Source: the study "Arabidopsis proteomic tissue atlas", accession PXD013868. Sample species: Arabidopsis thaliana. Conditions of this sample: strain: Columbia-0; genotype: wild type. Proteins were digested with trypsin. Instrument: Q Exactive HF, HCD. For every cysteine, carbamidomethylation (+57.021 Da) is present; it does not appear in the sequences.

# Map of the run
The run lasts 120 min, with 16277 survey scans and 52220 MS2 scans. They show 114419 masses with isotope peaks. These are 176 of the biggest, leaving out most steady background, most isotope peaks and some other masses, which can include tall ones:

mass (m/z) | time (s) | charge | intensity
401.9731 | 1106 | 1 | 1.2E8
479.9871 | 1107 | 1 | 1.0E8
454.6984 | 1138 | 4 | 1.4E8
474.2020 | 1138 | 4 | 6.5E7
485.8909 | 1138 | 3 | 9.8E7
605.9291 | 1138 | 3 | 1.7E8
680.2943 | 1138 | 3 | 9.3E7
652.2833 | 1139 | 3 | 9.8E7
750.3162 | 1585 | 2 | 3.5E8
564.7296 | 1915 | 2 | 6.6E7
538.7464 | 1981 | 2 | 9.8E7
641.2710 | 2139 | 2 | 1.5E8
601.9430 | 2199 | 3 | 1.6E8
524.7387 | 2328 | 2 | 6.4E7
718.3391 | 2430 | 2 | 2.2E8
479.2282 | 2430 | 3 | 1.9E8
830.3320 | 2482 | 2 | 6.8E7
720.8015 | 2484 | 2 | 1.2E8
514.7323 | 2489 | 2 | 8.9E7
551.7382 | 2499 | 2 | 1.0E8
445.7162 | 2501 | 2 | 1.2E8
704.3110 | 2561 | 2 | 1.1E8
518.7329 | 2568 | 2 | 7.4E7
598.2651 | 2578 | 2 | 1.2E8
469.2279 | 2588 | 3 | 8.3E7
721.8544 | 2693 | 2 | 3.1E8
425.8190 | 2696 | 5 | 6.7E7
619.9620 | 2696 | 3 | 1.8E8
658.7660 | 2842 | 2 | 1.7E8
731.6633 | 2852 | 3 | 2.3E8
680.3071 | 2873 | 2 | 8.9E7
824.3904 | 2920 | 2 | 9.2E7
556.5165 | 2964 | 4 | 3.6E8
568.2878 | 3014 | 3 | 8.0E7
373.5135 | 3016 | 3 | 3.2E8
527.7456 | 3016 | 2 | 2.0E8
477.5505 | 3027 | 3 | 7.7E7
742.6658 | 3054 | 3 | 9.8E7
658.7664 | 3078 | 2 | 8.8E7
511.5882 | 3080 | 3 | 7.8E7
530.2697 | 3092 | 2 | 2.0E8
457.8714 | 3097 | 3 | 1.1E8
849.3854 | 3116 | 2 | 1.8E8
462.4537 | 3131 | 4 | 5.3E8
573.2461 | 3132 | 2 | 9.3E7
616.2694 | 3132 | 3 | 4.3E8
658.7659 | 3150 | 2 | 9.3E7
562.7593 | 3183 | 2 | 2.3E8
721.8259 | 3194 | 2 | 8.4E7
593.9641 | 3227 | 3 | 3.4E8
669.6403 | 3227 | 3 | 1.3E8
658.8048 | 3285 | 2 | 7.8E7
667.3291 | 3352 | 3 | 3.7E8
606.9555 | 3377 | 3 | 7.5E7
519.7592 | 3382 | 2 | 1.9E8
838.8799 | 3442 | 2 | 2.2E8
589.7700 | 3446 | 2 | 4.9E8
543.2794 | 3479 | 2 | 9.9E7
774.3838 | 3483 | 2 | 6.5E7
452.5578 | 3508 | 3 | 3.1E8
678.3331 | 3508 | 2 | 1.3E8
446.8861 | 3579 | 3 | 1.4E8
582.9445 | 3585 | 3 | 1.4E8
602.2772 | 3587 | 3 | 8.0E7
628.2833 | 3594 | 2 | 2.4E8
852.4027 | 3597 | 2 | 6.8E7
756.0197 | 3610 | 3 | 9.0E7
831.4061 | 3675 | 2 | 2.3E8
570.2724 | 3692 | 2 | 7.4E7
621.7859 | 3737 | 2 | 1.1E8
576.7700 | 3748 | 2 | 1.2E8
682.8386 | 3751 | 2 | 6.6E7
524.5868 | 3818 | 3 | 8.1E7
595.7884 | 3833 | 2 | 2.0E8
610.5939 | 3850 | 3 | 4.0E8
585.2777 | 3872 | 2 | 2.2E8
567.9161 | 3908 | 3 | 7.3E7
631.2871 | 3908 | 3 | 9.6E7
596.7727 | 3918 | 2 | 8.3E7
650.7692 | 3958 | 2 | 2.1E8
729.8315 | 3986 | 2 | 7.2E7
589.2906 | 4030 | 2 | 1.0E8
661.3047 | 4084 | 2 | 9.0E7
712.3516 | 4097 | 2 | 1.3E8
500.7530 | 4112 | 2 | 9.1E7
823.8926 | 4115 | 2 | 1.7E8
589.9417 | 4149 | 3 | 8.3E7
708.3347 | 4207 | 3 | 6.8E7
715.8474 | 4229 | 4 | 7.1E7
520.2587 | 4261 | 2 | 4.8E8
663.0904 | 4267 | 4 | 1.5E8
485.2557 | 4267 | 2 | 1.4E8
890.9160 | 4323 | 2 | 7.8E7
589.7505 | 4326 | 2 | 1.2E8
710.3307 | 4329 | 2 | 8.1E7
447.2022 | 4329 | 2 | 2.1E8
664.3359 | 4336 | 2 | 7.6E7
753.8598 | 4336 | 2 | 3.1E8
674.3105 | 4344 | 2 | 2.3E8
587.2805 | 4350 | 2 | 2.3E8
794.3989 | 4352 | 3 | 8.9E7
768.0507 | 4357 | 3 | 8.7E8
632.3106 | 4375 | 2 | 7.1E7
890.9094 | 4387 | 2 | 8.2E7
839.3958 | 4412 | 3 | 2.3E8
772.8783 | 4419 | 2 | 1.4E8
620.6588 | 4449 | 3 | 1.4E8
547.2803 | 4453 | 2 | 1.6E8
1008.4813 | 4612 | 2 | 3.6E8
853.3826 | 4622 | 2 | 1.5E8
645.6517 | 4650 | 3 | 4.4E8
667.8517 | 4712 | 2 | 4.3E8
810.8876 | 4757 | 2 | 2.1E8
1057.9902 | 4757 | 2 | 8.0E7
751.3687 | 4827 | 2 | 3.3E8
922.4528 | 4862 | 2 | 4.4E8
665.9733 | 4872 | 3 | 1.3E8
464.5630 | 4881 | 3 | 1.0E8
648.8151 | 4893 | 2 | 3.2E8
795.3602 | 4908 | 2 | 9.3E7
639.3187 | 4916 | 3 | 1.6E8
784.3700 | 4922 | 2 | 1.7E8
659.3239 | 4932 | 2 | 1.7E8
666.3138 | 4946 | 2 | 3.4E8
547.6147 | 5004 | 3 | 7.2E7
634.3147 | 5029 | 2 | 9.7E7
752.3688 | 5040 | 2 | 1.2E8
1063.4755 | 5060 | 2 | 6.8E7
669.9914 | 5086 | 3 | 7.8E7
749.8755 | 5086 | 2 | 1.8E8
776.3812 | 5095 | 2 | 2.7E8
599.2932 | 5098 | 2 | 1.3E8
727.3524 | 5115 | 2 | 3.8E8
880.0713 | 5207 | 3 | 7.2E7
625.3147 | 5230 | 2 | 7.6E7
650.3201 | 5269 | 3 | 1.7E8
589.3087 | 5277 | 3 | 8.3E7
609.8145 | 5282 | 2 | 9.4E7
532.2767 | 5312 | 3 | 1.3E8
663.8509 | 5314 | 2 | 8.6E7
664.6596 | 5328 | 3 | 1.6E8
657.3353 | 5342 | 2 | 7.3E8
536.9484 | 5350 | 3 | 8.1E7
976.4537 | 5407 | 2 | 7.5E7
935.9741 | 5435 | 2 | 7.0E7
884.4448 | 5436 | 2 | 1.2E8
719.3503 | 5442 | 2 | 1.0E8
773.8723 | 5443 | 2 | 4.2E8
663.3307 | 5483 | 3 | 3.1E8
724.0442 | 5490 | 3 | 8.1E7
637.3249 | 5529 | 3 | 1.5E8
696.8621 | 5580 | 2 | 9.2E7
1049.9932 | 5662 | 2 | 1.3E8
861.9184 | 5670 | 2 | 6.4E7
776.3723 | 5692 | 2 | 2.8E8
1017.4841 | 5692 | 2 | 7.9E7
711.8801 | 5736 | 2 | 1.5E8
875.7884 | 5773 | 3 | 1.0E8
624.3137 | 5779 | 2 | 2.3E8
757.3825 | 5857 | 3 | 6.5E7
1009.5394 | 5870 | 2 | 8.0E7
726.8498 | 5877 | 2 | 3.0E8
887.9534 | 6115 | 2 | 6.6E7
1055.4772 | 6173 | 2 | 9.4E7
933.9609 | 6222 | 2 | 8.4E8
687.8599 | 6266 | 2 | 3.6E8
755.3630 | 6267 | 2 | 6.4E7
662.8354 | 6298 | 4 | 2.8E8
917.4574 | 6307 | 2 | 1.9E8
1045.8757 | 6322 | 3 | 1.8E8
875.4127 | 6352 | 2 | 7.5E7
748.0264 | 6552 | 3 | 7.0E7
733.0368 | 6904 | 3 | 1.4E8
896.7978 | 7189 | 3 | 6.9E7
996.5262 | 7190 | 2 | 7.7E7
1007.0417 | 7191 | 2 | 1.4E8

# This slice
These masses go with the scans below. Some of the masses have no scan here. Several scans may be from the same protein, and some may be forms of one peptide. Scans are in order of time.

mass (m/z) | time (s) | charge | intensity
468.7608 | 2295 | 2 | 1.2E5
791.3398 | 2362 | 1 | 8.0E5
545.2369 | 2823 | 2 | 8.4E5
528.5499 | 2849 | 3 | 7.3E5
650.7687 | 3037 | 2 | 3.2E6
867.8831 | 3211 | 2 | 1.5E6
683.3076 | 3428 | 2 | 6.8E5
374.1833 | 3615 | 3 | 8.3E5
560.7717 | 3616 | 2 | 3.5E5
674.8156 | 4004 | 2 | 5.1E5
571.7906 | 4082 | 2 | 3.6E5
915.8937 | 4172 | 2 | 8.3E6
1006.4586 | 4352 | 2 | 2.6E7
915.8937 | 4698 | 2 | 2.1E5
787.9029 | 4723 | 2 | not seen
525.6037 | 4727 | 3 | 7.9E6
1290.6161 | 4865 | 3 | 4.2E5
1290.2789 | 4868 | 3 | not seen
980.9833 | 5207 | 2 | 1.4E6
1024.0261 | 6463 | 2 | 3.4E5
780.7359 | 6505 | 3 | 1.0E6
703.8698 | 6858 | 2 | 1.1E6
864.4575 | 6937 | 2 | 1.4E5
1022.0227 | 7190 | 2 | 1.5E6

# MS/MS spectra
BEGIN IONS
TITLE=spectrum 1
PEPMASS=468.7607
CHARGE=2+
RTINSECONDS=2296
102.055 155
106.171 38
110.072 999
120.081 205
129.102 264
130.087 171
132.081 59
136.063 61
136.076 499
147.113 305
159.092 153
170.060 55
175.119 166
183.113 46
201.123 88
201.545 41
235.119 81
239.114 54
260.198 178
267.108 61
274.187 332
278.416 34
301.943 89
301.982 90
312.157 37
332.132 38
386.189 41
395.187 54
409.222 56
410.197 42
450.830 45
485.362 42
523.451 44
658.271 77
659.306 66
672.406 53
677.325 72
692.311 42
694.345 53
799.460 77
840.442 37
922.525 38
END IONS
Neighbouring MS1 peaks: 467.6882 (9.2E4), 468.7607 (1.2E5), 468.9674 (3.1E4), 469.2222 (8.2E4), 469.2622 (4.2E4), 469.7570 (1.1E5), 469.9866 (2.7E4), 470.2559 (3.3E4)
What each peak is: nothing assigned
First choice: no peptide assigned

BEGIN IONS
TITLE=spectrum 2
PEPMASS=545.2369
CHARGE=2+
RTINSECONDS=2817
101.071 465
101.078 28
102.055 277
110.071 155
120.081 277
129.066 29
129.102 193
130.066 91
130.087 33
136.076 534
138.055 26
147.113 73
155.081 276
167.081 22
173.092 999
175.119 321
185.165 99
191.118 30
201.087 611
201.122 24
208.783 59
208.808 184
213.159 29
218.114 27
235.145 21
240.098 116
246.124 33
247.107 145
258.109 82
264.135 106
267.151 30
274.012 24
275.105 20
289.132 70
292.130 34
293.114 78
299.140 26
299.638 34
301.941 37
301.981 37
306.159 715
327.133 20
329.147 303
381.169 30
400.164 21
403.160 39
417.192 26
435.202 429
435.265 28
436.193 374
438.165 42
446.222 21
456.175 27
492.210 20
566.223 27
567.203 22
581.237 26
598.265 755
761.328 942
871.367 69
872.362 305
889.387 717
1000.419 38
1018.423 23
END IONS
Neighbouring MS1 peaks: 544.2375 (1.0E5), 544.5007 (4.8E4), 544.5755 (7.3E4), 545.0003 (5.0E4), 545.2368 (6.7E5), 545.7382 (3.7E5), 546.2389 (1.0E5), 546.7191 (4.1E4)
What each peak is:
- y1 +R, 175.119
- y2 +M, 306.159
- y3 +E, 435.202
- y4 +Y, 598.265
- y4++, 299.638
- y5 +Y, 761.328
- y5++, 381.169
- y6 +Q, 889.387
- y7 +E, 1018.423
- b2 +AE, 201.087
- b3 +Q, 329.147
- b4 +Y, 492.210
- y2-NH3, 289.132
- y3-H2O, 417.192
- y4-NH3, 581.237
- y6-NH3, 872.362
- y6-H2O++, 436.193
- y7-H2O, 1000.419
- a2, 173.092
- int EQ-H2O, 240.098
- int EQ, 258.109
- int QY-CO, 264.135
- int QY, 292.130
- int YE, 293.114
- int YY-CO, 299.140
- int YY, 327.133
- int YYE-H2O, 438.165
- int YYE, 456.175
- imm. Q, 101.071
- imm. E, 102.055
- imm. Y, 136.076
First choice: AEQYYEMR - 0.99
Protein: ER membrane protein complex subunit 7 homolog (At4g32130, Q8VY97)

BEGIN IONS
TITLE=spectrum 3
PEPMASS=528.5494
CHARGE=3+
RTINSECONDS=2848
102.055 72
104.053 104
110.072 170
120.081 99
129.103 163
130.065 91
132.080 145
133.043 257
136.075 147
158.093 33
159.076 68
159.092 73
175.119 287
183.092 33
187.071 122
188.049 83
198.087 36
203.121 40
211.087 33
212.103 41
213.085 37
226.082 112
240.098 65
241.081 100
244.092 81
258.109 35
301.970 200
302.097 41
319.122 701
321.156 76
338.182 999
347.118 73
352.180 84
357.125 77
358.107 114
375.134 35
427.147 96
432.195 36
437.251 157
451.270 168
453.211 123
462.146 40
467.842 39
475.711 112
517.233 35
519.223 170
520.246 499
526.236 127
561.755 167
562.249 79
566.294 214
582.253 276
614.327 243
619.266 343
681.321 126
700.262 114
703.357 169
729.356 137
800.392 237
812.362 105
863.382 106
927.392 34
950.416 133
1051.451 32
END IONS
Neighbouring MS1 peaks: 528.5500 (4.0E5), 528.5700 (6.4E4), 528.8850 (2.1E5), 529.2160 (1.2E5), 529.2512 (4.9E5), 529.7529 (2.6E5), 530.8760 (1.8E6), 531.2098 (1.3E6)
What each peak is:
- y1 +R, 175.119
- y2 +Y, 338.182
- y3 +V, 437.251
- y4 +E, 566.294
- y5 +H, 703.357
- y5++, 352.180
- y6 +C, 863.382
- y6++, 432.195
- y7 +S, 950.416
- y7++, 475.711
- y8 +T, 1051.451
- y8++, 526.236
- y9++ +A, 561.755
- y10++ +D, 619.266
- b2 +CW, 347.118
- b3 +D, 462.146
- y1-NH3, 158.093
- y2-NH3, 321.156
- y8-H2O++, 517.233
- a1, 133.043
- a2, 319.122
- int DA-CO, 159.076
- int DA, 187.071
- imm. E, 102.055
- imm. H, 110.072
- imm. Y, 136.075
- imm. W, 159.092
First choice: CWDATSCHEVYR - 0.99
Protein: WD repeat-containing protein PCN (PCN, Q8RXU6)

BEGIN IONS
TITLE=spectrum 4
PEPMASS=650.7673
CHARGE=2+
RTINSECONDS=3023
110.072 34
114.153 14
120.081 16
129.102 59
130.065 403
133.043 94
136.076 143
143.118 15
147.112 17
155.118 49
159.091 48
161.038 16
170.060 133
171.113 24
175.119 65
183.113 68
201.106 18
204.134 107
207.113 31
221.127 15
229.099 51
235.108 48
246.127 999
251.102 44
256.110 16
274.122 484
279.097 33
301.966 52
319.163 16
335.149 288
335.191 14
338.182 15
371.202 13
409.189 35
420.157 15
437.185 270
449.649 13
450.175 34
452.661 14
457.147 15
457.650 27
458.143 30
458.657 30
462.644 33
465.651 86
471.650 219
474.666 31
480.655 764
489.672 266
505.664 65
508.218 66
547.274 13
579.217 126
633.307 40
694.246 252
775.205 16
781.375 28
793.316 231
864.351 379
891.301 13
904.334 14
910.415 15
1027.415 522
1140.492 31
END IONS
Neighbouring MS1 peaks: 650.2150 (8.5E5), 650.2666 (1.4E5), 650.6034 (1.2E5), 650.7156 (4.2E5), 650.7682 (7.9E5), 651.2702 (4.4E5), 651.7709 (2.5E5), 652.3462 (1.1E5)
What each peak is:
- y1 +R, 175.119
- y2 +C, 335.149
- y3 +D, 450.175
- y4 +E, 579.217
- y5 +D, 694.246
- y6 +V, 793.316
- y7 +A, 864.351
- y8 +Y, 1027.415
- y9 +L, 1140.492
- b2 +CL, 274.122
- b3 +Y, 437.185
- b4 +A, 508.218
- b2-H2O, 256.110
- a1, 133.043
- a2, 246.127
- a3, 409.189
- int AV-CO, 143.118
- int AV, 171.113
- int YA-CO, 207.113
- int YA, 235.108
- imm. Y, 136.076
First choice: CLYAVDEDCR - 0.99
Protein: O-fucosyltransferase 30 (OFUT30, Q1JPM5)

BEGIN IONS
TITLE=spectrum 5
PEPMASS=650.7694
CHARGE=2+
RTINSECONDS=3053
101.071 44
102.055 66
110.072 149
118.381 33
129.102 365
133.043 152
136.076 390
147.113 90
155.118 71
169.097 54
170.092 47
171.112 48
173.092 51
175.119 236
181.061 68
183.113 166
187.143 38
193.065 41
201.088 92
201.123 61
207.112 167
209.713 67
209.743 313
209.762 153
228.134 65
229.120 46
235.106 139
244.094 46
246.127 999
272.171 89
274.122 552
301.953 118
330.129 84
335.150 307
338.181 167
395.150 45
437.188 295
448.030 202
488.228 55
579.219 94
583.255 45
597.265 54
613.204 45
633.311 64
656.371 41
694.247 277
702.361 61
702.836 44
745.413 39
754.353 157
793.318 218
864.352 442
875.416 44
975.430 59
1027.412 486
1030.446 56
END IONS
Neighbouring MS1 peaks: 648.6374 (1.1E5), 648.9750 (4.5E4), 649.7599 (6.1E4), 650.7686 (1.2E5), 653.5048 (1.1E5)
Same precursor as scan 4. The peaks in common include that scan's b3, y1, y2, y4, y5, y6, y7 and y8.
What each peak is:
- y1 +R, 175.119
- y2 +C, 335.150
- y4 +ED, 579.219
- y5 +D, 694.247
- y6 +V, 793.318
- y7 +A, 864.352
- y8 +Y, 1027.412
- b2 +CL, 274.122
- b3 +Y, 437.188
- a1, 133.043
- a2, 246.127
- int AV, 171.112
- int YA-CO, 207.112
- int YA, 235.106
- imm. E, 102.055
- imm. Y, 136.076
First choice: CLYAVDEDCR - 0.99
Protein: O-fucosyltransferase 30 (OFUT30, Q1JPM5)

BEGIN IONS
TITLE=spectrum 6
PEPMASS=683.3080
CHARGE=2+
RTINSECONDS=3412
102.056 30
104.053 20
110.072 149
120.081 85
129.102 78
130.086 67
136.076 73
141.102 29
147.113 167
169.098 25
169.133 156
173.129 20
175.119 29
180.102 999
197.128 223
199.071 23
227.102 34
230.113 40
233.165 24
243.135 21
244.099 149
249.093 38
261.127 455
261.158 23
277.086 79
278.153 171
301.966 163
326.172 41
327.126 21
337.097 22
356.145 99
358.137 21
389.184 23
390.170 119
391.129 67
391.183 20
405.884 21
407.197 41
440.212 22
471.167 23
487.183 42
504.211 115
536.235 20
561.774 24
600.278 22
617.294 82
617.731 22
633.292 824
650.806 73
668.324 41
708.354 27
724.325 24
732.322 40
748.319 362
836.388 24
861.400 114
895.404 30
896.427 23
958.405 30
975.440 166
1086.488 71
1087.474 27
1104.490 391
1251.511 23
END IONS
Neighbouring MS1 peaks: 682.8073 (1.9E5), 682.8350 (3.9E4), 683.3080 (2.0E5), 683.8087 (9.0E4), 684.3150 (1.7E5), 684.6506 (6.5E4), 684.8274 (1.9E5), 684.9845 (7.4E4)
What each peak is:
- y1 +K, 147.113
- y2 +M, 278.153
- y3 +E, 407.197
- y4 +E, 536.235
- y5 +P, 633.292
- y6 +D, 748.319
- y7 +I, 861.400
- y8 +N, 975.440
- y9 +E, 1104.490
- y10 +M[+15.9949], 1251.511
- b2 +LM[+15.9949], 261.127
- b3 +E, 390.170
- b4 +N, 504.211
- b5 +I, 617.294
- b6 +D, 732.322
- b8 +PE, 958.405
- b9 +E, 1087.474
- y1-H2O, 129.102
- y1-NH3, 130.086
- y3-H2O, 389.184
- y9-H2O, 1086.488
- b2-CH4SO, 197.128
- b3-CH4SO, 326.172
- b4-CH4SO, 440.212
- b4-NH3, 487.183
- b5-NH3, 600.278
- b6-CH4SO, 668.324
- p-CH4SO++, 650.806
- int PE, 227.102
- int M[+15.9949]E, 277.086
- int PEE, 356.145
- int M[+15.9949]EN, 391.129
- imm. E, 102.056
- imm. M, 104.053
First choice: LM[+15.9949]ENIDPEEMK as its M+1 isotope - 0.99
Protein: ER membrane protein complex subunit 7 homolog (At4g32130, Q8VY97)

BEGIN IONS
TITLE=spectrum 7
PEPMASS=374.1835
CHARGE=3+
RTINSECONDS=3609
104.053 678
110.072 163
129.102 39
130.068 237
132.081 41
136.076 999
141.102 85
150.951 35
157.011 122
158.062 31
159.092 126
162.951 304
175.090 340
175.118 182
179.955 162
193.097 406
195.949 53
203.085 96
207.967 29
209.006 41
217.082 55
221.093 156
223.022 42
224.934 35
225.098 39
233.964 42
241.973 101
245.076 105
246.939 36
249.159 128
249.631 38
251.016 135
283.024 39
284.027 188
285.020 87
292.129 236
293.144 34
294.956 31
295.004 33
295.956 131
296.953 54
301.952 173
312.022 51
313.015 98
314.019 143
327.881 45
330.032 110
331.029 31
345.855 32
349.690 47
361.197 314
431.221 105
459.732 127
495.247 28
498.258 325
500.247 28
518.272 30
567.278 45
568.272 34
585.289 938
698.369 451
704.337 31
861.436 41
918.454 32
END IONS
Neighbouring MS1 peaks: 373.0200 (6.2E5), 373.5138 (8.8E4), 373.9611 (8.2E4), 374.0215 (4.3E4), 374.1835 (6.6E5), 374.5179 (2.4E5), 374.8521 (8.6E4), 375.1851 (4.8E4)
What each peak is:
- y1 +R, 175.118
- y2 +W, 361.197
- y3 +H, 498.258
- y3++, 249.631
- y4 +S, 585.289
- y4++, 293.144
- y5 +L, 698.369
- y5++, 349.690
- y6 +Y, 861.436
- y6++, 431.221
- y7 +G, 918.454
- y7++, 459.732
- y8++ +A, 495.247
- b2 +MA, 203.085
- y4-H2O, 567.278
- a2, 175.090
- int GY-CO, 193.097
- int GY, 221.093
- int SH, 225.098
- int AGY, 292.129
- imm. M, 104.053
- imm. H, 110.072
- imm. Y, 136.076
- imm. W, 159.092
First choice: MAGYLSHWR - 0.99
Protein: Citrate synthase 2, peroxisomal (CSY2, Q9LXS6)

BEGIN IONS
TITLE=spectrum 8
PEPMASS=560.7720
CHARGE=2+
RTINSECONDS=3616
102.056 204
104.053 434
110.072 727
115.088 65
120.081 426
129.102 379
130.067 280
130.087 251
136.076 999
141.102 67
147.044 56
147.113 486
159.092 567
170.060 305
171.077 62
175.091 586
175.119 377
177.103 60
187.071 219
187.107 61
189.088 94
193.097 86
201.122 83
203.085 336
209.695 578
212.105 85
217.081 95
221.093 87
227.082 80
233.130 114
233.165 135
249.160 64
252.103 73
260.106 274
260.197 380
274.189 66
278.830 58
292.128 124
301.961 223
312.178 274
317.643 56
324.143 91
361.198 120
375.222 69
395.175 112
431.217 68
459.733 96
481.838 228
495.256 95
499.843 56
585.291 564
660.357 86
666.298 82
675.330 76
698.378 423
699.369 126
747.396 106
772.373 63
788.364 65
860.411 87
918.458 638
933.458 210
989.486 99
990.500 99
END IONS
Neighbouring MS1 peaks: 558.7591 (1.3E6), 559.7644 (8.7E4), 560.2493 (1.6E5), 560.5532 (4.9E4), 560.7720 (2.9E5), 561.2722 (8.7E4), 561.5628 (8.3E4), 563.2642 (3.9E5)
The same neutral mass as scan 7, in a different charge state and at about the same time. Shared peaks include that scan's y1, y2, y4, y5, y6++, y7, y7++ and y8++.
What each peak is:
- y1 +R, 175.119
- y2 +W, 361.198
- y4 +SH, 585.291
- y5 +L, 698.378
- y6++ +Y, 431.217
- y7 +G, 918.458
- y7++, 459.733
- y8 +A, 989.486
- y8++, 495.256
- b2 +MA, 203.085
- b3 +G, 260.106
- a2, 175.091
- int GY-CO, 193.097
- int LS, 201.122
- int GY, 221.093
- int AGY, 292.128
- int HW, 324.143
- imm. M, 104.053
- imm. H, 110.072
- imm. Y, 136.076
- imm. W, 159.092
First choice: MAGYLSHWR - 0.99
Protein: Citrate synthase 2, peroxisomal (CSY2, Q9LXS6)

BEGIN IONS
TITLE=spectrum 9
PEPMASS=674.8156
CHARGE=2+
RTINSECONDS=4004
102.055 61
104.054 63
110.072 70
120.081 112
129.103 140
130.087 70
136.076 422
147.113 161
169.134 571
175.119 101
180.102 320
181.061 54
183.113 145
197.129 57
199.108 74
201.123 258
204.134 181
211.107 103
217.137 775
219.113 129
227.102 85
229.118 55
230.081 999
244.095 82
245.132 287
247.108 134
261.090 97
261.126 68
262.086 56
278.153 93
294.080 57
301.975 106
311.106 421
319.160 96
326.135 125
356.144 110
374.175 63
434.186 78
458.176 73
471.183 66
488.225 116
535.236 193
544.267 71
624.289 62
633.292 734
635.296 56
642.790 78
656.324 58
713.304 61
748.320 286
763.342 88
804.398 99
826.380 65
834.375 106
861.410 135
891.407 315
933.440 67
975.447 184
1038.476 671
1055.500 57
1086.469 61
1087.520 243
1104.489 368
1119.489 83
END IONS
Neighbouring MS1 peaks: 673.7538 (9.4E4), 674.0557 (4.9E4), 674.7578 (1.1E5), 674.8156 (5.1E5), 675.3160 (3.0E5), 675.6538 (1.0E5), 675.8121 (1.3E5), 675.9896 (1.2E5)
What each peak is:
- y1 +K, 147.113
- y2 +M, 278.153
- y5 +PEE, 633.292
- y6 +D, 748.320
- y7 +I, 861.410
- y8 +N, 975.447
- y9 +E, 1104.489
- b2 +LM, 245.132
- b3 +E, 374.175
- y1-H2O, 129.103
- y1-NH3, 130.087
- y2-NH3, 261.126
- y9-H2O, 1086.469
- a2, 217.137
- int PEE, 356.144
- imm. E, 102.055
- imm. M, 104.054
First choice: LMENIDPEEMK - 0.90
Protein: ER membrane protein complex subunit 7 homolog (At4g32130, Q8VY97)
Looks chimeric with: YM[+15.9949]FGAEVTDDGK [z=2] - y2 204.134, b2 311.106, y3 319.160, y4 434.186, b3 458.176, y5 535.236, y9 891.407, y10 1038.476

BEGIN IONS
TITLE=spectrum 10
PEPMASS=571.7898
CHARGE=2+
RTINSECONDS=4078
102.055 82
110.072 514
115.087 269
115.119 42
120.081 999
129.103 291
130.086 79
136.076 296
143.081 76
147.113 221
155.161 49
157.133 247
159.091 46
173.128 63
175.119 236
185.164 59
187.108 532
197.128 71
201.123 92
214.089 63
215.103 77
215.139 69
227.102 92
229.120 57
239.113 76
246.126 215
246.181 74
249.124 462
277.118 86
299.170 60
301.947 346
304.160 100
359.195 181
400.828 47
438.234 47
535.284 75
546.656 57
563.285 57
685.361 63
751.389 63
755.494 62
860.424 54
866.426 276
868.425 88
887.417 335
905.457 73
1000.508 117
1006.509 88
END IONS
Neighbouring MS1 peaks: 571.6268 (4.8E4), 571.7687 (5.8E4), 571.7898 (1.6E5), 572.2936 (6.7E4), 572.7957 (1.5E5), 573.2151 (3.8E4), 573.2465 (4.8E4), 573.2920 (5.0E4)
What each peak is:
- y1 +K, 147.113
- y2 +V, 246.181
- y5 +EYF, 685.361
- y7 +SD, 887.417
- y8 +L, 1000.508
- b2 +AA, 143.081
- y1-H2O, 129.103
- y1-NH3, 130.086
- a2, 115.087
- p-NH3++, 563.285
- imm. E, 102.055
- imm. F, 120.081
- imm. Y, 136.076
First choice: AALSDEYFVK - 0.80
Protein: Citrate synthase 2, peroxisomal (CSY2, Q9LXS6) (or a close relative), if the peptide is right

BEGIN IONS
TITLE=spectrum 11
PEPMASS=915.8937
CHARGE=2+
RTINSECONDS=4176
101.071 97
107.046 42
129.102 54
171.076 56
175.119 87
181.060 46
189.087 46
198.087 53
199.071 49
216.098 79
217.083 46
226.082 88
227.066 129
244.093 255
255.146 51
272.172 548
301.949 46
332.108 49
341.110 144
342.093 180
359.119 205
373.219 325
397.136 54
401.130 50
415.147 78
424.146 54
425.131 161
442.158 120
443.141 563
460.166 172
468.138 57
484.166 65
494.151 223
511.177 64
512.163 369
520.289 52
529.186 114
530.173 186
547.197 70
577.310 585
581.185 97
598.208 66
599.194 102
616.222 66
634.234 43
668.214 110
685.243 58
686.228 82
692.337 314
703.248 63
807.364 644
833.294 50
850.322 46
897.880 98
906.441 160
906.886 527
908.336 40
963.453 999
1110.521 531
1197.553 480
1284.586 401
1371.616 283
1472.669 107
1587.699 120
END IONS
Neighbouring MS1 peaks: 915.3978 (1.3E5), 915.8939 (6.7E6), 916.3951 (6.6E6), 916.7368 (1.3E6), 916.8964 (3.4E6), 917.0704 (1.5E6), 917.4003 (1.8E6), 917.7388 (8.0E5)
What each peak is:
- y1 +R, 175.119
- y2 +P, 272.172
- y3 +T, 373.219
- y4 +F, 520.289
- y5 +G, 577.310
- y6 +D, 692.337
- y7 +D, 807.364
- y9 +GV, 963.453
- y10 +F, 1110.521
- y11 +S, 1197.553
- y12 +S, 1284.586
- y13 +S, 1371.616
- y14 +T, 1472.669
- y15 +D, 1587.699
- b2 +QD, 244.093
- b3 +D, 359.119
- b4 +T, 460.166
- b5 +S, 547.197
- b6 +S, 634.234
- y2-NH3, 255.146
- b2-H2O, 226.082
- b2-NH3, 227.066
- b3-H2O, 341.110
- b3-NH3, 342.093
- b4-H2O, 442.158
- b4-NH3, 443.141
- b5-H2O, 529.186
- b5-NH3, 530.173
- b6-H2O, 616.222
- b7-H2O, 703.248
- b8-H2O, 850.322
- b9-NH3, 908.336
- a1, 101.071
- a2, 216.098
- p-H2O++, 906.886
- int TS-H2O, 171.076
- int TS, 189.087
- int DT-H2O, 199.071
- int DT, 217.083
- int DDT, 332.108
First choice: QDDTSSSFGVDDGFTPR - 0.99
Protein: Probable methyltransferase PMT3 (At4g14360, Q93YV7)

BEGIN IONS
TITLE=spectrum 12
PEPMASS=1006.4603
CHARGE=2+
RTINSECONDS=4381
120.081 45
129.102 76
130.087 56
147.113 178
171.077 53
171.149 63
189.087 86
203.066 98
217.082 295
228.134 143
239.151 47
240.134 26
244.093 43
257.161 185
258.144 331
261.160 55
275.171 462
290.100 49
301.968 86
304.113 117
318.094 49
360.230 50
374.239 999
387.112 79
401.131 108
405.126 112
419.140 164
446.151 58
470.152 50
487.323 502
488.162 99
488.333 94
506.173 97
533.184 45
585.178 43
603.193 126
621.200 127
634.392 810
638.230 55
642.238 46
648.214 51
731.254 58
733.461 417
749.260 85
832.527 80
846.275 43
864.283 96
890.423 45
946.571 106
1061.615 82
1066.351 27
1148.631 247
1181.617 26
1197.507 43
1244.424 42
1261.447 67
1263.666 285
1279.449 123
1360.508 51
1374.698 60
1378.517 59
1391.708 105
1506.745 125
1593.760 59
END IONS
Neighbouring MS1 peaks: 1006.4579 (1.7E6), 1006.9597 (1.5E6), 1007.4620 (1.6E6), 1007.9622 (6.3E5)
What each peak is:
- y1 +K, 147.113
- y2 +Q, 275.171
- y3 +V, 374.239
- y4 +I, 487.323
- y5 +F, 634.392
- y6 +V, 733.461
- y7 +V, 832.527
- y8 +N, 946.571
- y10 +SD, 1148.631
- y11 +D, 1263.666
- y12 +Q, 1391.708
- y13 +D, 1506.745
- y14 +S, 1593.760
- b2 +TD, 217.082
- b3 +S, 304.113
- b4 +D, 419.140
- b5 +S, 506.173
- b6 +D, 621.200
- b7 +Q, 749.260
- b8 +D, 864.283
- b10 +SD, 1066.351
- b12 +NV, 1279.449
- b13 +V, 1378.517
- y1-H2O, 129.102
- y1-NH3, 130.087
- y2-H2O, 257.161
- y2-NH3, 258.144
- y12-NH3, 1374.698
- b4-H2O, 401.131
- b5-H2O, 488.162
- b6-H2O, 603.193
- b7-H2O, 731.254
- b8-H2O, 846.275
- b12-H2O, 1261.447
- b13-H2O, 1360.508
- a2, 189.087
- int DS, 203.066
- int VQ, 228.134
- int DQ, 244.093
- int FI, 261.160
- int SDS, 290.100
- int DSD, 318.094
- int VFI, 360.230
- int DSDS, 405.126
- int DSDQ, 446.151
- imm. F, 120.081
First choice: TDSDSDQDSDNVVFIVQK - 0.99
Protein: Probable methyltransferase PMT3 (At4g14360, Q93YV7)

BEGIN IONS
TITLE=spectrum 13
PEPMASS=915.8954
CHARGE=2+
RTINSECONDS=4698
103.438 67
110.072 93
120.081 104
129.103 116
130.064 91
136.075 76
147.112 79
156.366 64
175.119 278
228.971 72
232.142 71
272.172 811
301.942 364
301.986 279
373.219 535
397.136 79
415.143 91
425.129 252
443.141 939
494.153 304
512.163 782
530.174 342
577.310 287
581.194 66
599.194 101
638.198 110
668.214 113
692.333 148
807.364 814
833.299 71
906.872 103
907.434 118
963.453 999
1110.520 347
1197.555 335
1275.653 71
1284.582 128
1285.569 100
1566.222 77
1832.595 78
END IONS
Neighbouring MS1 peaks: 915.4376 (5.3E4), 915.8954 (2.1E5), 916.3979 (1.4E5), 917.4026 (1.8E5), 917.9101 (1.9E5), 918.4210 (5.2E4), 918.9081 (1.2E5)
Same precursor as scan 11, but 9 min later. Shared peaks include scan 11's y3, y5, y6, y7, y9, y10, y11 and y12.
What each peak is:
- y1 +R, 175.119
- y2 +P, 272.172
- y3 +T, 373.219
- y5 +GF, 577.310
- y6 +D, 692.333
- y7 +D, 807.364
- y9 +GV, 963.453
- y10 +F, 1110.520
- y11 +S, 1197.555
- y12 +S, 1284.582
- b4-NH3, 443.141
- b5-NH3, 530.174
- imm. F, 120.081
First choice: QDDTSSSFGVDDGFTPR - 0.99
Protein: Probable methyltransferase PMT3 (At4g14360, Q93YV7)

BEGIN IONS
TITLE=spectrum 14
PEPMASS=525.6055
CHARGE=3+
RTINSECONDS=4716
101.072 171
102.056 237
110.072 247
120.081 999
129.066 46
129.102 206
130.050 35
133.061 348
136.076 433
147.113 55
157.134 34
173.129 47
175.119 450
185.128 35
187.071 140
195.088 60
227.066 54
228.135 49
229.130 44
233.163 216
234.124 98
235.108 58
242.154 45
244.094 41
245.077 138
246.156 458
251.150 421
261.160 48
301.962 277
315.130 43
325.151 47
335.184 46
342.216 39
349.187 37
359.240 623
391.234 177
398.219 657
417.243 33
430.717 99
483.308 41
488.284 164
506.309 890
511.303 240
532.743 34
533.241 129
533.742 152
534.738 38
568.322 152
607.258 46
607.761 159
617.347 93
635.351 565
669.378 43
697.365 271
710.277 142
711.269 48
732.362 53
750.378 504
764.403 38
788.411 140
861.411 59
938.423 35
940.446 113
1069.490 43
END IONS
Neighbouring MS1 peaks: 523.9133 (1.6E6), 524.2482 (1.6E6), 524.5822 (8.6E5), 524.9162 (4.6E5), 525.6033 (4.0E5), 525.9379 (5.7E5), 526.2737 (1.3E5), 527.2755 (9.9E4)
What each peak is:
- y1 +R, 175.119
- y2 +A, 246.156
- y3 +L, 359.240
- y4 +F, 506.309
- y5 +E, 635.351
- y6 +D, 750.378
- b2 +LH, 251.150
- b3 +F, 398.219
- b4 +I, 511.303
- b5 +G, 568.322
- b6 +E, 697.365
- b6++, 349.187
- b8 +QD, 940.446
- b9 +E, 1069.490
- y2-NH3, 229.130
- y3-NH3, 342.216
- y5-H2O, 617.347
- y6-H2O, 732.362
- y7-NH3, 861.411
- y7-H2O++, 430.717
- a4, 483.308
- int LA-CO, 157.134
- int LA, 185.128
- int GE, 187.071
- int DE-H2O, 227.066
- int FI-CO, 233.163
- int QD, 244.094
- int DE, 245.077
- int FI, 261.160
- int GEQ, 315.130
- imm. Q, 101.072
- imm. E, 102.056
- imm. H, 110.072
- imm. F, 120.081
First choice: LHFIGEQDEFLAR - 0.99
Protein: O-fucosyltransferase 30 (OFUT30, Q1JPM5)

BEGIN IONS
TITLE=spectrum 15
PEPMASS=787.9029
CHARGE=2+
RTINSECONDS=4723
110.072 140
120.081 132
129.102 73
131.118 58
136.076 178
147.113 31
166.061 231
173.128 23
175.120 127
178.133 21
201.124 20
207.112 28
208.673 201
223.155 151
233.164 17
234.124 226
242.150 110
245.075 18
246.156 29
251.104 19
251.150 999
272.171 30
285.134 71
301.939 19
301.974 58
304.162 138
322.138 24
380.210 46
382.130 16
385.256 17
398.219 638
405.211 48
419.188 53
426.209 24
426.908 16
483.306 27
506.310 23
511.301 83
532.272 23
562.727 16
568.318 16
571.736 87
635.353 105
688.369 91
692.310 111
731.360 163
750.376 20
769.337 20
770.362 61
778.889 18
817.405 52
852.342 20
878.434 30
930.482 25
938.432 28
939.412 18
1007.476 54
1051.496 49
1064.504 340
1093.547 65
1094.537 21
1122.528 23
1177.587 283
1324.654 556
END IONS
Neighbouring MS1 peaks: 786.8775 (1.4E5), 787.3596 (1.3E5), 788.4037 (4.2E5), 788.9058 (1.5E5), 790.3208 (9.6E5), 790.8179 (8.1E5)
Same neutral mass as scan 14, in a different charge state and at about the same time. The peaks in common include that scan's b3, b4, b5, y1, y2, y4, y5 and y6.
What each peak is:
- y1 +R, 175.120
- y2 +A, 246.156
- y4 +FL, 506.310
- y5 +E, 635.353
- y6 +D, 750.376
- y7 +Q, 878.434
- y8 +E, 1007.476
- y9 +G, 1064.504
- y10 +I, 1177.587
- y11 +F, 1324.654
- y12++ +H, 731.360
- b2 +LH, 251.150
- b3 +F, 398.219
- b4 +I, 511.301
- b5 +G, 568.318
- b3-H2O, 380.210
- b9-H2O, 1051.496
- a2, 223.155
- a4, 483.306
- p-H2O++, 778.889
- int DE, 245.075
- int HF, 285.134
- imm. H, 110.072
- imm. F, 120.081
First choice: LHFIGEQDEFLAR - 0.99
Protein: O-fucosyltransferase 30 (OFUT30, Q1JPM5)

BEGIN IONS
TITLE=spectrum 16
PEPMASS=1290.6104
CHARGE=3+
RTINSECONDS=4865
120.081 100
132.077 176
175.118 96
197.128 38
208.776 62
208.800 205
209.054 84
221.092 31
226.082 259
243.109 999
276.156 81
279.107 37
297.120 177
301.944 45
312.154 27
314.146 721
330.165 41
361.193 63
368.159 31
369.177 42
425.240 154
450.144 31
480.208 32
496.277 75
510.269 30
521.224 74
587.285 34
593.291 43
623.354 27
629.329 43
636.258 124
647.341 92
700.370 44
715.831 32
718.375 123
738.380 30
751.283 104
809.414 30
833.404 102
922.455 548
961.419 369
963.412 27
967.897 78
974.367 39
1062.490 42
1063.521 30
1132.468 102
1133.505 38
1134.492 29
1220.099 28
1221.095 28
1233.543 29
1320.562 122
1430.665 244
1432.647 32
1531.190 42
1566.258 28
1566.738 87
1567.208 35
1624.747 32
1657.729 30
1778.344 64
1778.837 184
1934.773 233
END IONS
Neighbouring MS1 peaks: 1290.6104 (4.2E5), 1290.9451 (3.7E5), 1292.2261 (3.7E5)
What each peak is:
- y2 +EK, 276.156
- y9, 1062.490
- y13, 1430.665
- y13++, 715.831
- y29++, 1531.190
- y30++ +A, 1566.738
- y34++, 1778.837
- b2 +NQ, 243.109
- b3 +A, 314.146
- b5 +PV, 510.269
- b6 +L, 623.354
- b7 +D, 738.380
- b8 +A, 809.414
- b21++, 1063.521
- b2-NH3, 226.082
- b3-NH3, 297.120
- int PV, 197.128
- int GY, 221.092
- int PEAA, 369.177
- int PVLD, 425.240
- int PVLDA, 496.277
- imm. F, 120.081
First choice: NQAPVLDAPFANHLGN[+0.9840]GYSASSNLPEAAADEEKVDEK - 0.60 / NQAPVLDAPFAN[+0.9840]HLGNGYSASSNLPEAAADEEKVDEK - 0.15 / NQAPVLDAPFANHLGNGYSASSN[+0.9840]LPEAAADEEKVDEK - 0.10
The fragments leave the site open.
Protein: Calcium-binding EF hand family protein (ATEH1, Q9LM78)

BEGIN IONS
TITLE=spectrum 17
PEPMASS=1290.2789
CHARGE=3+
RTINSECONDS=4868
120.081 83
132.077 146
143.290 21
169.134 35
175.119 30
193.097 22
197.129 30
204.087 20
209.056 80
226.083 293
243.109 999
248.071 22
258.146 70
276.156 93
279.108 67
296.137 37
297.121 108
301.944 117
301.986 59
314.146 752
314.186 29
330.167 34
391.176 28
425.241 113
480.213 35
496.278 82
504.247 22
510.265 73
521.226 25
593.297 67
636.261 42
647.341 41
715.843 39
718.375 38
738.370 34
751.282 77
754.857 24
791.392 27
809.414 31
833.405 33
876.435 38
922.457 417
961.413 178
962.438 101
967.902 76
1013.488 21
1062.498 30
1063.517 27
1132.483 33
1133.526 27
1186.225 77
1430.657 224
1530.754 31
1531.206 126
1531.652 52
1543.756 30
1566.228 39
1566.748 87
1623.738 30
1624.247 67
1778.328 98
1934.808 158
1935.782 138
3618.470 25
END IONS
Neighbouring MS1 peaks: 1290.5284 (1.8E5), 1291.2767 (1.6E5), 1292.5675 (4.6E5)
What each peak is:
- y2 +EK, 276.156
- y3 +D, 391.176
- y7, 876.435
- y9 +AD, 1062.498
- y10 +A, 1133.526
- y13 +PEA, 1430.657
- y13++, 715.843
- y14 +L, 1543.756
- y30++, 1566.228
- y31++ +D, 1623.738
- y34++ +PVL, 1778.328
- b2 +NQ, 243.109
- b3 +A, 314.146
- b5 +PV, 510.265
- b7 +LD, 738.370
- b8 +A, 809.414
- y2-H2O, 258.146
- b2-NH3, 226.083
- b3-H2O, 296.137
- b3-NH3, 297.121
- b8-H2O, 791.392
- int PV-CO, 169.134
- int PV, 197.129
- int PVLD, 425.241
- int PVLDA, 496.278
- imm. F, 120.081
- y31++ iso1, 1624.247
First choice: NQAPVLDAPFANHLGNGYSASSNLPEAAADEEKVDEK - 0.90
Protein: Calcium-binding EF hand family protein (ATEH1, Q9LM78)

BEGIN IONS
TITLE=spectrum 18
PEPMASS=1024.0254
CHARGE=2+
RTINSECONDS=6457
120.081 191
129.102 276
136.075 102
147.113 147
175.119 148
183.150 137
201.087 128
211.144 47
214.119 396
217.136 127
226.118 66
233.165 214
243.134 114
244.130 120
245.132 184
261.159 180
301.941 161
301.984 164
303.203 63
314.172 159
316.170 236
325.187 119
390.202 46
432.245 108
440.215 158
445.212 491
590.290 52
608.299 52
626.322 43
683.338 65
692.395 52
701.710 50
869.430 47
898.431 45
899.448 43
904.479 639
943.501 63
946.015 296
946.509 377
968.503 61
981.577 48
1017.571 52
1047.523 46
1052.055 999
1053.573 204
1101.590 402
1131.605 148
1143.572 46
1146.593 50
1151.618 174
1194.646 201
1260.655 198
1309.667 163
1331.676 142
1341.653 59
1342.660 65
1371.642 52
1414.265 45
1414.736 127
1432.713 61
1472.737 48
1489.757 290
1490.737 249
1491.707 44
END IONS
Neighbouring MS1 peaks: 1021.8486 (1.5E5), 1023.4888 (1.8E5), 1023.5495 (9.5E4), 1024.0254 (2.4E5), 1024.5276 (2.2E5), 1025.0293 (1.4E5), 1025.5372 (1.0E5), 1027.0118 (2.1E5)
What each peak is:
- y1 +K, 147.113
- y3 +GV, 303.203
- y4 +E, 432.245
- y6 +FI, 692.395
- y8 +PD, 904.479
- y9 +I, 1017.571
- y10 +N, 1131.605
- y11 +E, 1260.655
- y12 +A, 1331.676
- y14 +GT, 1489.757
- b2 +ML, 245.132
- b3 +A, 316.170
- b4 +E, 445.212
- b11, 1143.572
- y1-H2O, 129.102
- y14-NH3, 1472.737
- b9-H2O, 898.431
- a2, 217.136
- int LAE, 314.172
- int NIP, 325.187
- int FIE, 390.202
- int NIPD, 440.215
- imm. F, 120.081
First choice: MLAEIGTAENIPDFIEGVK - 0.99
Protein: Citrate synthase 2, peroxisomal (CSY2, Q9LXS6)

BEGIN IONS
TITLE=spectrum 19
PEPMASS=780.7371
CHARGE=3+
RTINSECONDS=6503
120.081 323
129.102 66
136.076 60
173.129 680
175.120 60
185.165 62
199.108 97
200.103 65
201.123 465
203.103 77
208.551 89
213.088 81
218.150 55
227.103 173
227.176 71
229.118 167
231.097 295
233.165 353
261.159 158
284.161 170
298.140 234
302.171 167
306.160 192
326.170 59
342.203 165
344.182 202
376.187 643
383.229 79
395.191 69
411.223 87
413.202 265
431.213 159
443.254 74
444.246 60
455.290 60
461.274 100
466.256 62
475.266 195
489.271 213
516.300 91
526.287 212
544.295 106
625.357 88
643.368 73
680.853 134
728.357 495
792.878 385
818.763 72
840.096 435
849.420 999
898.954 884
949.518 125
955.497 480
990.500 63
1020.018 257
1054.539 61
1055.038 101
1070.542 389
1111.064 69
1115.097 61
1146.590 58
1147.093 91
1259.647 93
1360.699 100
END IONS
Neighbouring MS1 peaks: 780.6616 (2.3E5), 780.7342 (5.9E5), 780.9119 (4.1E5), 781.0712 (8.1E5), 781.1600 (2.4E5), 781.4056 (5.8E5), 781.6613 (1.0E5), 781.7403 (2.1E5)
What each peak is:
- y1 +R, 175.120
- y2 +M, 306.160
- y11++, 728.357
- y12++ +E, 792.878
- y13++ +L, 849.420
- y14++ +V, 898.954
- y15++ +L, 955.497
- y16++ +E, 1020.018
- y17++ +T, 1070.542
- b2 +SL, 201.123
- b3 +T, 302.171
- b4 +E, 431.213
- b5 +L, 544.295
- b6 +V, 643.368
- b3-H2O, 284.161
- b4-H2O, 413.202
- b5-H2O, 526.287
- b6-H2O, 625.357
- a2, 173.129
- a5, 516.300
- int EP-CO, 199.108
- int TE-CO, 203.103
- int TE-H2O, 213.088
- int EP, 227.103
- int TE, 231.097
- int LTE-H2O, 326.170
- int ELV, 342.203
- int LTE, 344.182
- int ELVL, 455.290
- imm. Y, 136.076
First choice: SLTELVLEPLRAEQYYEMR - 0.99
Protein: ER membrane protein complex subunit 7 homolog (At4g32130, Q8VY97)

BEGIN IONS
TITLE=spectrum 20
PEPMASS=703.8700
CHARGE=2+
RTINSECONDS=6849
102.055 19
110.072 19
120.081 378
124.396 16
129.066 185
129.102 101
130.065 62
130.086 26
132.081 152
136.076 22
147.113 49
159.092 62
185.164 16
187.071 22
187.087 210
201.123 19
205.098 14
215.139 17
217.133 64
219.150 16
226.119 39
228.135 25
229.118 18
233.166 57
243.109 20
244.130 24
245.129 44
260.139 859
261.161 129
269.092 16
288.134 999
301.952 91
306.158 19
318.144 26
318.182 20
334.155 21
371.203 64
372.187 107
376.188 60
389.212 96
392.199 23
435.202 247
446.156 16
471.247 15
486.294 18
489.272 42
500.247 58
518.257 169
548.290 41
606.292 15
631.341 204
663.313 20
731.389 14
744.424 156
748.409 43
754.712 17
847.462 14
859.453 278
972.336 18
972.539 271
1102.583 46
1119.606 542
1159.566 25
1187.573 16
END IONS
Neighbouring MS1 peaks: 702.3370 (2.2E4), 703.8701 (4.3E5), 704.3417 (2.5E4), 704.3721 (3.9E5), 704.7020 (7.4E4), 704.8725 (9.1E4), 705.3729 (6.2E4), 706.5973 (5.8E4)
What each peak is:
- y1 +K, 147.113
- y3 +QN, 389.212
- y4 +E, 518.257
- y5 +L, 631.341
- y6 +I, 744.424
- y7 +D, 859.453
- y8 +L, 972.539
- y9 +F, 1119.606
- b2 +TW, 288.134
- b3 +F, 435.202
- b4 +L, 548.290
- b5 +D, 663.313
- y1-H2O, 129.102
- y1-NH3, 130.086
- y2-NH3, 244.130
- y3-H2O, 371.203
- y3-NH3, 372.187
- y4-H2O, 500.247
- y9-NH3, 1102.583
- a2, 260.139
- int LD-CO, 201.123
- int LD, 229.118
- int FL-CO, 233.166
- int QN, 243.109
- int FL, 261.161
- int WF-CO, 306.158
- int WF, 334.155
- int FLD, 376.188
- int DILE, 471.247
- int FLDI, 489.272
- imm. E, 102.055
- imm. F, 120.081
- imm. W, 159.092
First choice: TWFLDILEQNK - 0.99
Protein: DNAJ heat shock N-terminal domain-containing protein (At1g18700, A0A1P8AM23)

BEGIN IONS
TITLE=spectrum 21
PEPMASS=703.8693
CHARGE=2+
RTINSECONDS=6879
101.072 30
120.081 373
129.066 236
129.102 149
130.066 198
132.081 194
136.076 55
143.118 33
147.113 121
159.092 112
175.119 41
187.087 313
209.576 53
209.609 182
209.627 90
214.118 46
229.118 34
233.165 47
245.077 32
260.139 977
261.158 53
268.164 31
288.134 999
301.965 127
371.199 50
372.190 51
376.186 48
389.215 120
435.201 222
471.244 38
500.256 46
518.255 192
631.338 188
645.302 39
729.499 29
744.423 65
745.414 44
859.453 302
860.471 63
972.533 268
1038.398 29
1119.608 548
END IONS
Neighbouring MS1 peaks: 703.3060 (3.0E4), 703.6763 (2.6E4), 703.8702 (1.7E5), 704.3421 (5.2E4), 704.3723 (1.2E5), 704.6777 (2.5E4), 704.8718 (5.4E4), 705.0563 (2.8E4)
The same precursor as scan 20. The peaks in common include scan 20's y1, y3, y4, y5, y6, y7, y8 and y9.
What each peak is:
- y1 +K, 147.113
- y2 +N, 261.158
- y3 +Q, 389.215
- y4 +E, 518.255
- y5 +L, 631.338
- y6 +I, 744.423
- y7 +D, 859.453
- y8 +L, 972.533
- y9 +F, 1119.608
- b2 +TW, 288.134
- b3 +F, 435.201
- y1-H2O, 129.102
- y3-NH3, 372.190
- y4-H2O, 500.256
- b5-H2O, 645.302
- a2, 260.139
- int LD, 229.118
- int FLD, 376.186
- int DILE, 471.244
- imm. Q, 101.072
- imm. F, 120.081
- imm. W, 159.092
First choice: TWFLDILEQNK - 0.99
Protein: DNAJ heat shock N-terminal domain-containing protein (At1g18700, A0A1P8AM23)

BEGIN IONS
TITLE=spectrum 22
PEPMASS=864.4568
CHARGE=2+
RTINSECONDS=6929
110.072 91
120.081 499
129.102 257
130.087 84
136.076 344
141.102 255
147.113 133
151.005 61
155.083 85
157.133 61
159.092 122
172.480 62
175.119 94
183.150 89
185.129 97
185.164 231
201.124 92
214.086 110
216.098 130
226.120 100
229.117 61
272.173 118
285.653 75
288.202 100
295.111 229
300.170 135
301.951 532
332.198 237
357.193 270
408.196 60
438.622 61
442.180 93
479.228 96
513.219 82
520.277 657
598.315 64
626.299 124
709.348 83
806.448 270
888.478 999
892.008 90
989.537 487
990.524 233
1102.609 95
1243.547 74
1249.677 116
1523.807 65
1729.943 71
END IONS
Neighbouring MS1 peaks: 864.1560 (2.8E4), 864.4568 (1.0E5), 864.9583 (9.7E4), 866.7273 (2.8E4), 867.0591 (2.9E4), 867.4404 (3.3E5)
What each peak is:
- y1 +K, 147.113
- y4 +PFE, 520.277
- y8, 888.478
- y9 +T, 989.537
- y10 +L, 1102.609
- y11 +F, 1249.677
- b2 +IA, 185.129
- b3 +F, 332.198
- b4 +M[+15.9949], 479.228
- b5 +F, 626.299
- y1-H2O, 129.102
- y1-NH3, 130.087
- a2, 157.133
- int PG, 155.083
- int FM[+15.9949], 295.111
- int M[+15.9949]FL, 408.196
- int FM[+15.9949]F, 442.180
- int AFM[+15.9949]F, 513.219
- imm. F, 120.081
First choice: IAFM[+15.9949]FLTPGTLPFEK - 0.99
Protein: Core-2/I-branching beta-1,6-N-acetylglucosaminyltransferase family protein (Q9LVD1)

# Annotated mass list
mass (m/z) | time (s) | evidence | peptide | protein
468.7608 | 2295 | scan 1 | not assigned | -
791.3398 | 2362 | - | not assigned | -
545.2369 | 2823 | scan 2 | AEQYYEMR | At4g32130
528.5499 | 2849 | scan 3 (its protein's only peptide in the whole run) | CWDATSCHEVYR | PCN (rests on one peptide)
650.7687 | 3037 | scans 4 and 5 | CLYAVDEDCR | OFUT30
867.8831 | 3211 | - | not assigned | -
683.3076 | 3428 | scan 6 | LM[+15.9949]ENIDPEEMK as its M+1 isotope | At4g32130
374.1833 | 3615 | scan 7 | MAGYLSHWR | CSY2
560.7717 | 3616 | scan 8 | MAGYLSHWR | CSY2
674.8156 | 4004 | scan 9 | LMENIDPEEMK | At4g32130
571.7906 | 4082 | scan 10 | AALSDEYFVK (uncertain) | CSY2 (or a close relative), if the peptide is right
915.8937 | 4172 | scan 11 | QDDTSSSFGVDDGFTPR | At4g14360
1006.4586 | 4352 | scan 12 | TDSDSDQDSDNVVFIVQK | At4g14360
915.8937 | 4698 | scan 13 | QDDTSSSFGVDDGFTPR | At4g14360
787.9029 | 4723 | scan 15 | LHFIGEQDEFLAR | OFUT30
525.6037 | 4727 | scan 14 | LHFIGEQDEFLAR | OFUT30
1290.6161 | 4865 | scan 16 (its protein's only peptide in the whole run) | NQAPVLDAPFANHLGN[+0.9840]GYSASSNLPEAAADEEKVDEK (site uncertain) | ATEH1 (rests on one peptide)
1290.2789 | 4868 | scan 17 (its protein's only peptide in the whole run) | NQAPVLDAPFANHLGNGYSASSNLPEAAADEEKVDEK | ATEH1 (rests on one peptide)
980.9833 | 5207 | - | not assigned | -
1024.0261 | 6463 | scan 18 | MLAEIGTAENIPDFIEGVK | CSY2
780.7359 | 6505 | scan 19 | SLTELVLEPLRAEQYYEMR | At4g32130
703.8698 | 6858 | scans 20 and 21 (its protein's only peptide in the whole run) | TWFLDILEQNK | DNAJ heat shock N-terminal domain-containing protein (A0A1P8AM23) (rests on one peptide)
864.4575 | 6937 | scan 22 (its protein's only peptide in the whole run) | IAFM[+15.9949]FLTPGTLPFEK | Core-2/I-branching beta-1,6-N-acetylglucosaminyltransferase family protein (Q9LVD1) (rests on one peptide)
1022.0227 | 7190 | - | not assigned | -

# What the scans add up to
- Scans 2, 6, 9 and 19: 3 peptides of ER membrane protein complex subunit 7 homolog (At4g32130, Q8VY97). These scans cover residues 122-140 and 170-180 of its 202 residues.
- Scans 4, 5, 14 and 15: 2 peptides of O-fucosyltransferase 30 (OFUT30, Q1JPM5). These scans cover residues 227-236 and 416-428 of its 507 residues.
- Scans 7, 8 and 18: 2 peptides of Citrate synthase 2, peroxisomal (CSY2, Q9LXS6). These scans cover residues 334-352 and 445-453 of its 514 residues. Scan 10 may belong here too.
- Scans 11, 12 and 13: 2 peptides of Probable methyltransferase PMT3 (At4g14360, Q93YV7). These scans cover residues 58-74 and 578-595 of its 608 residues.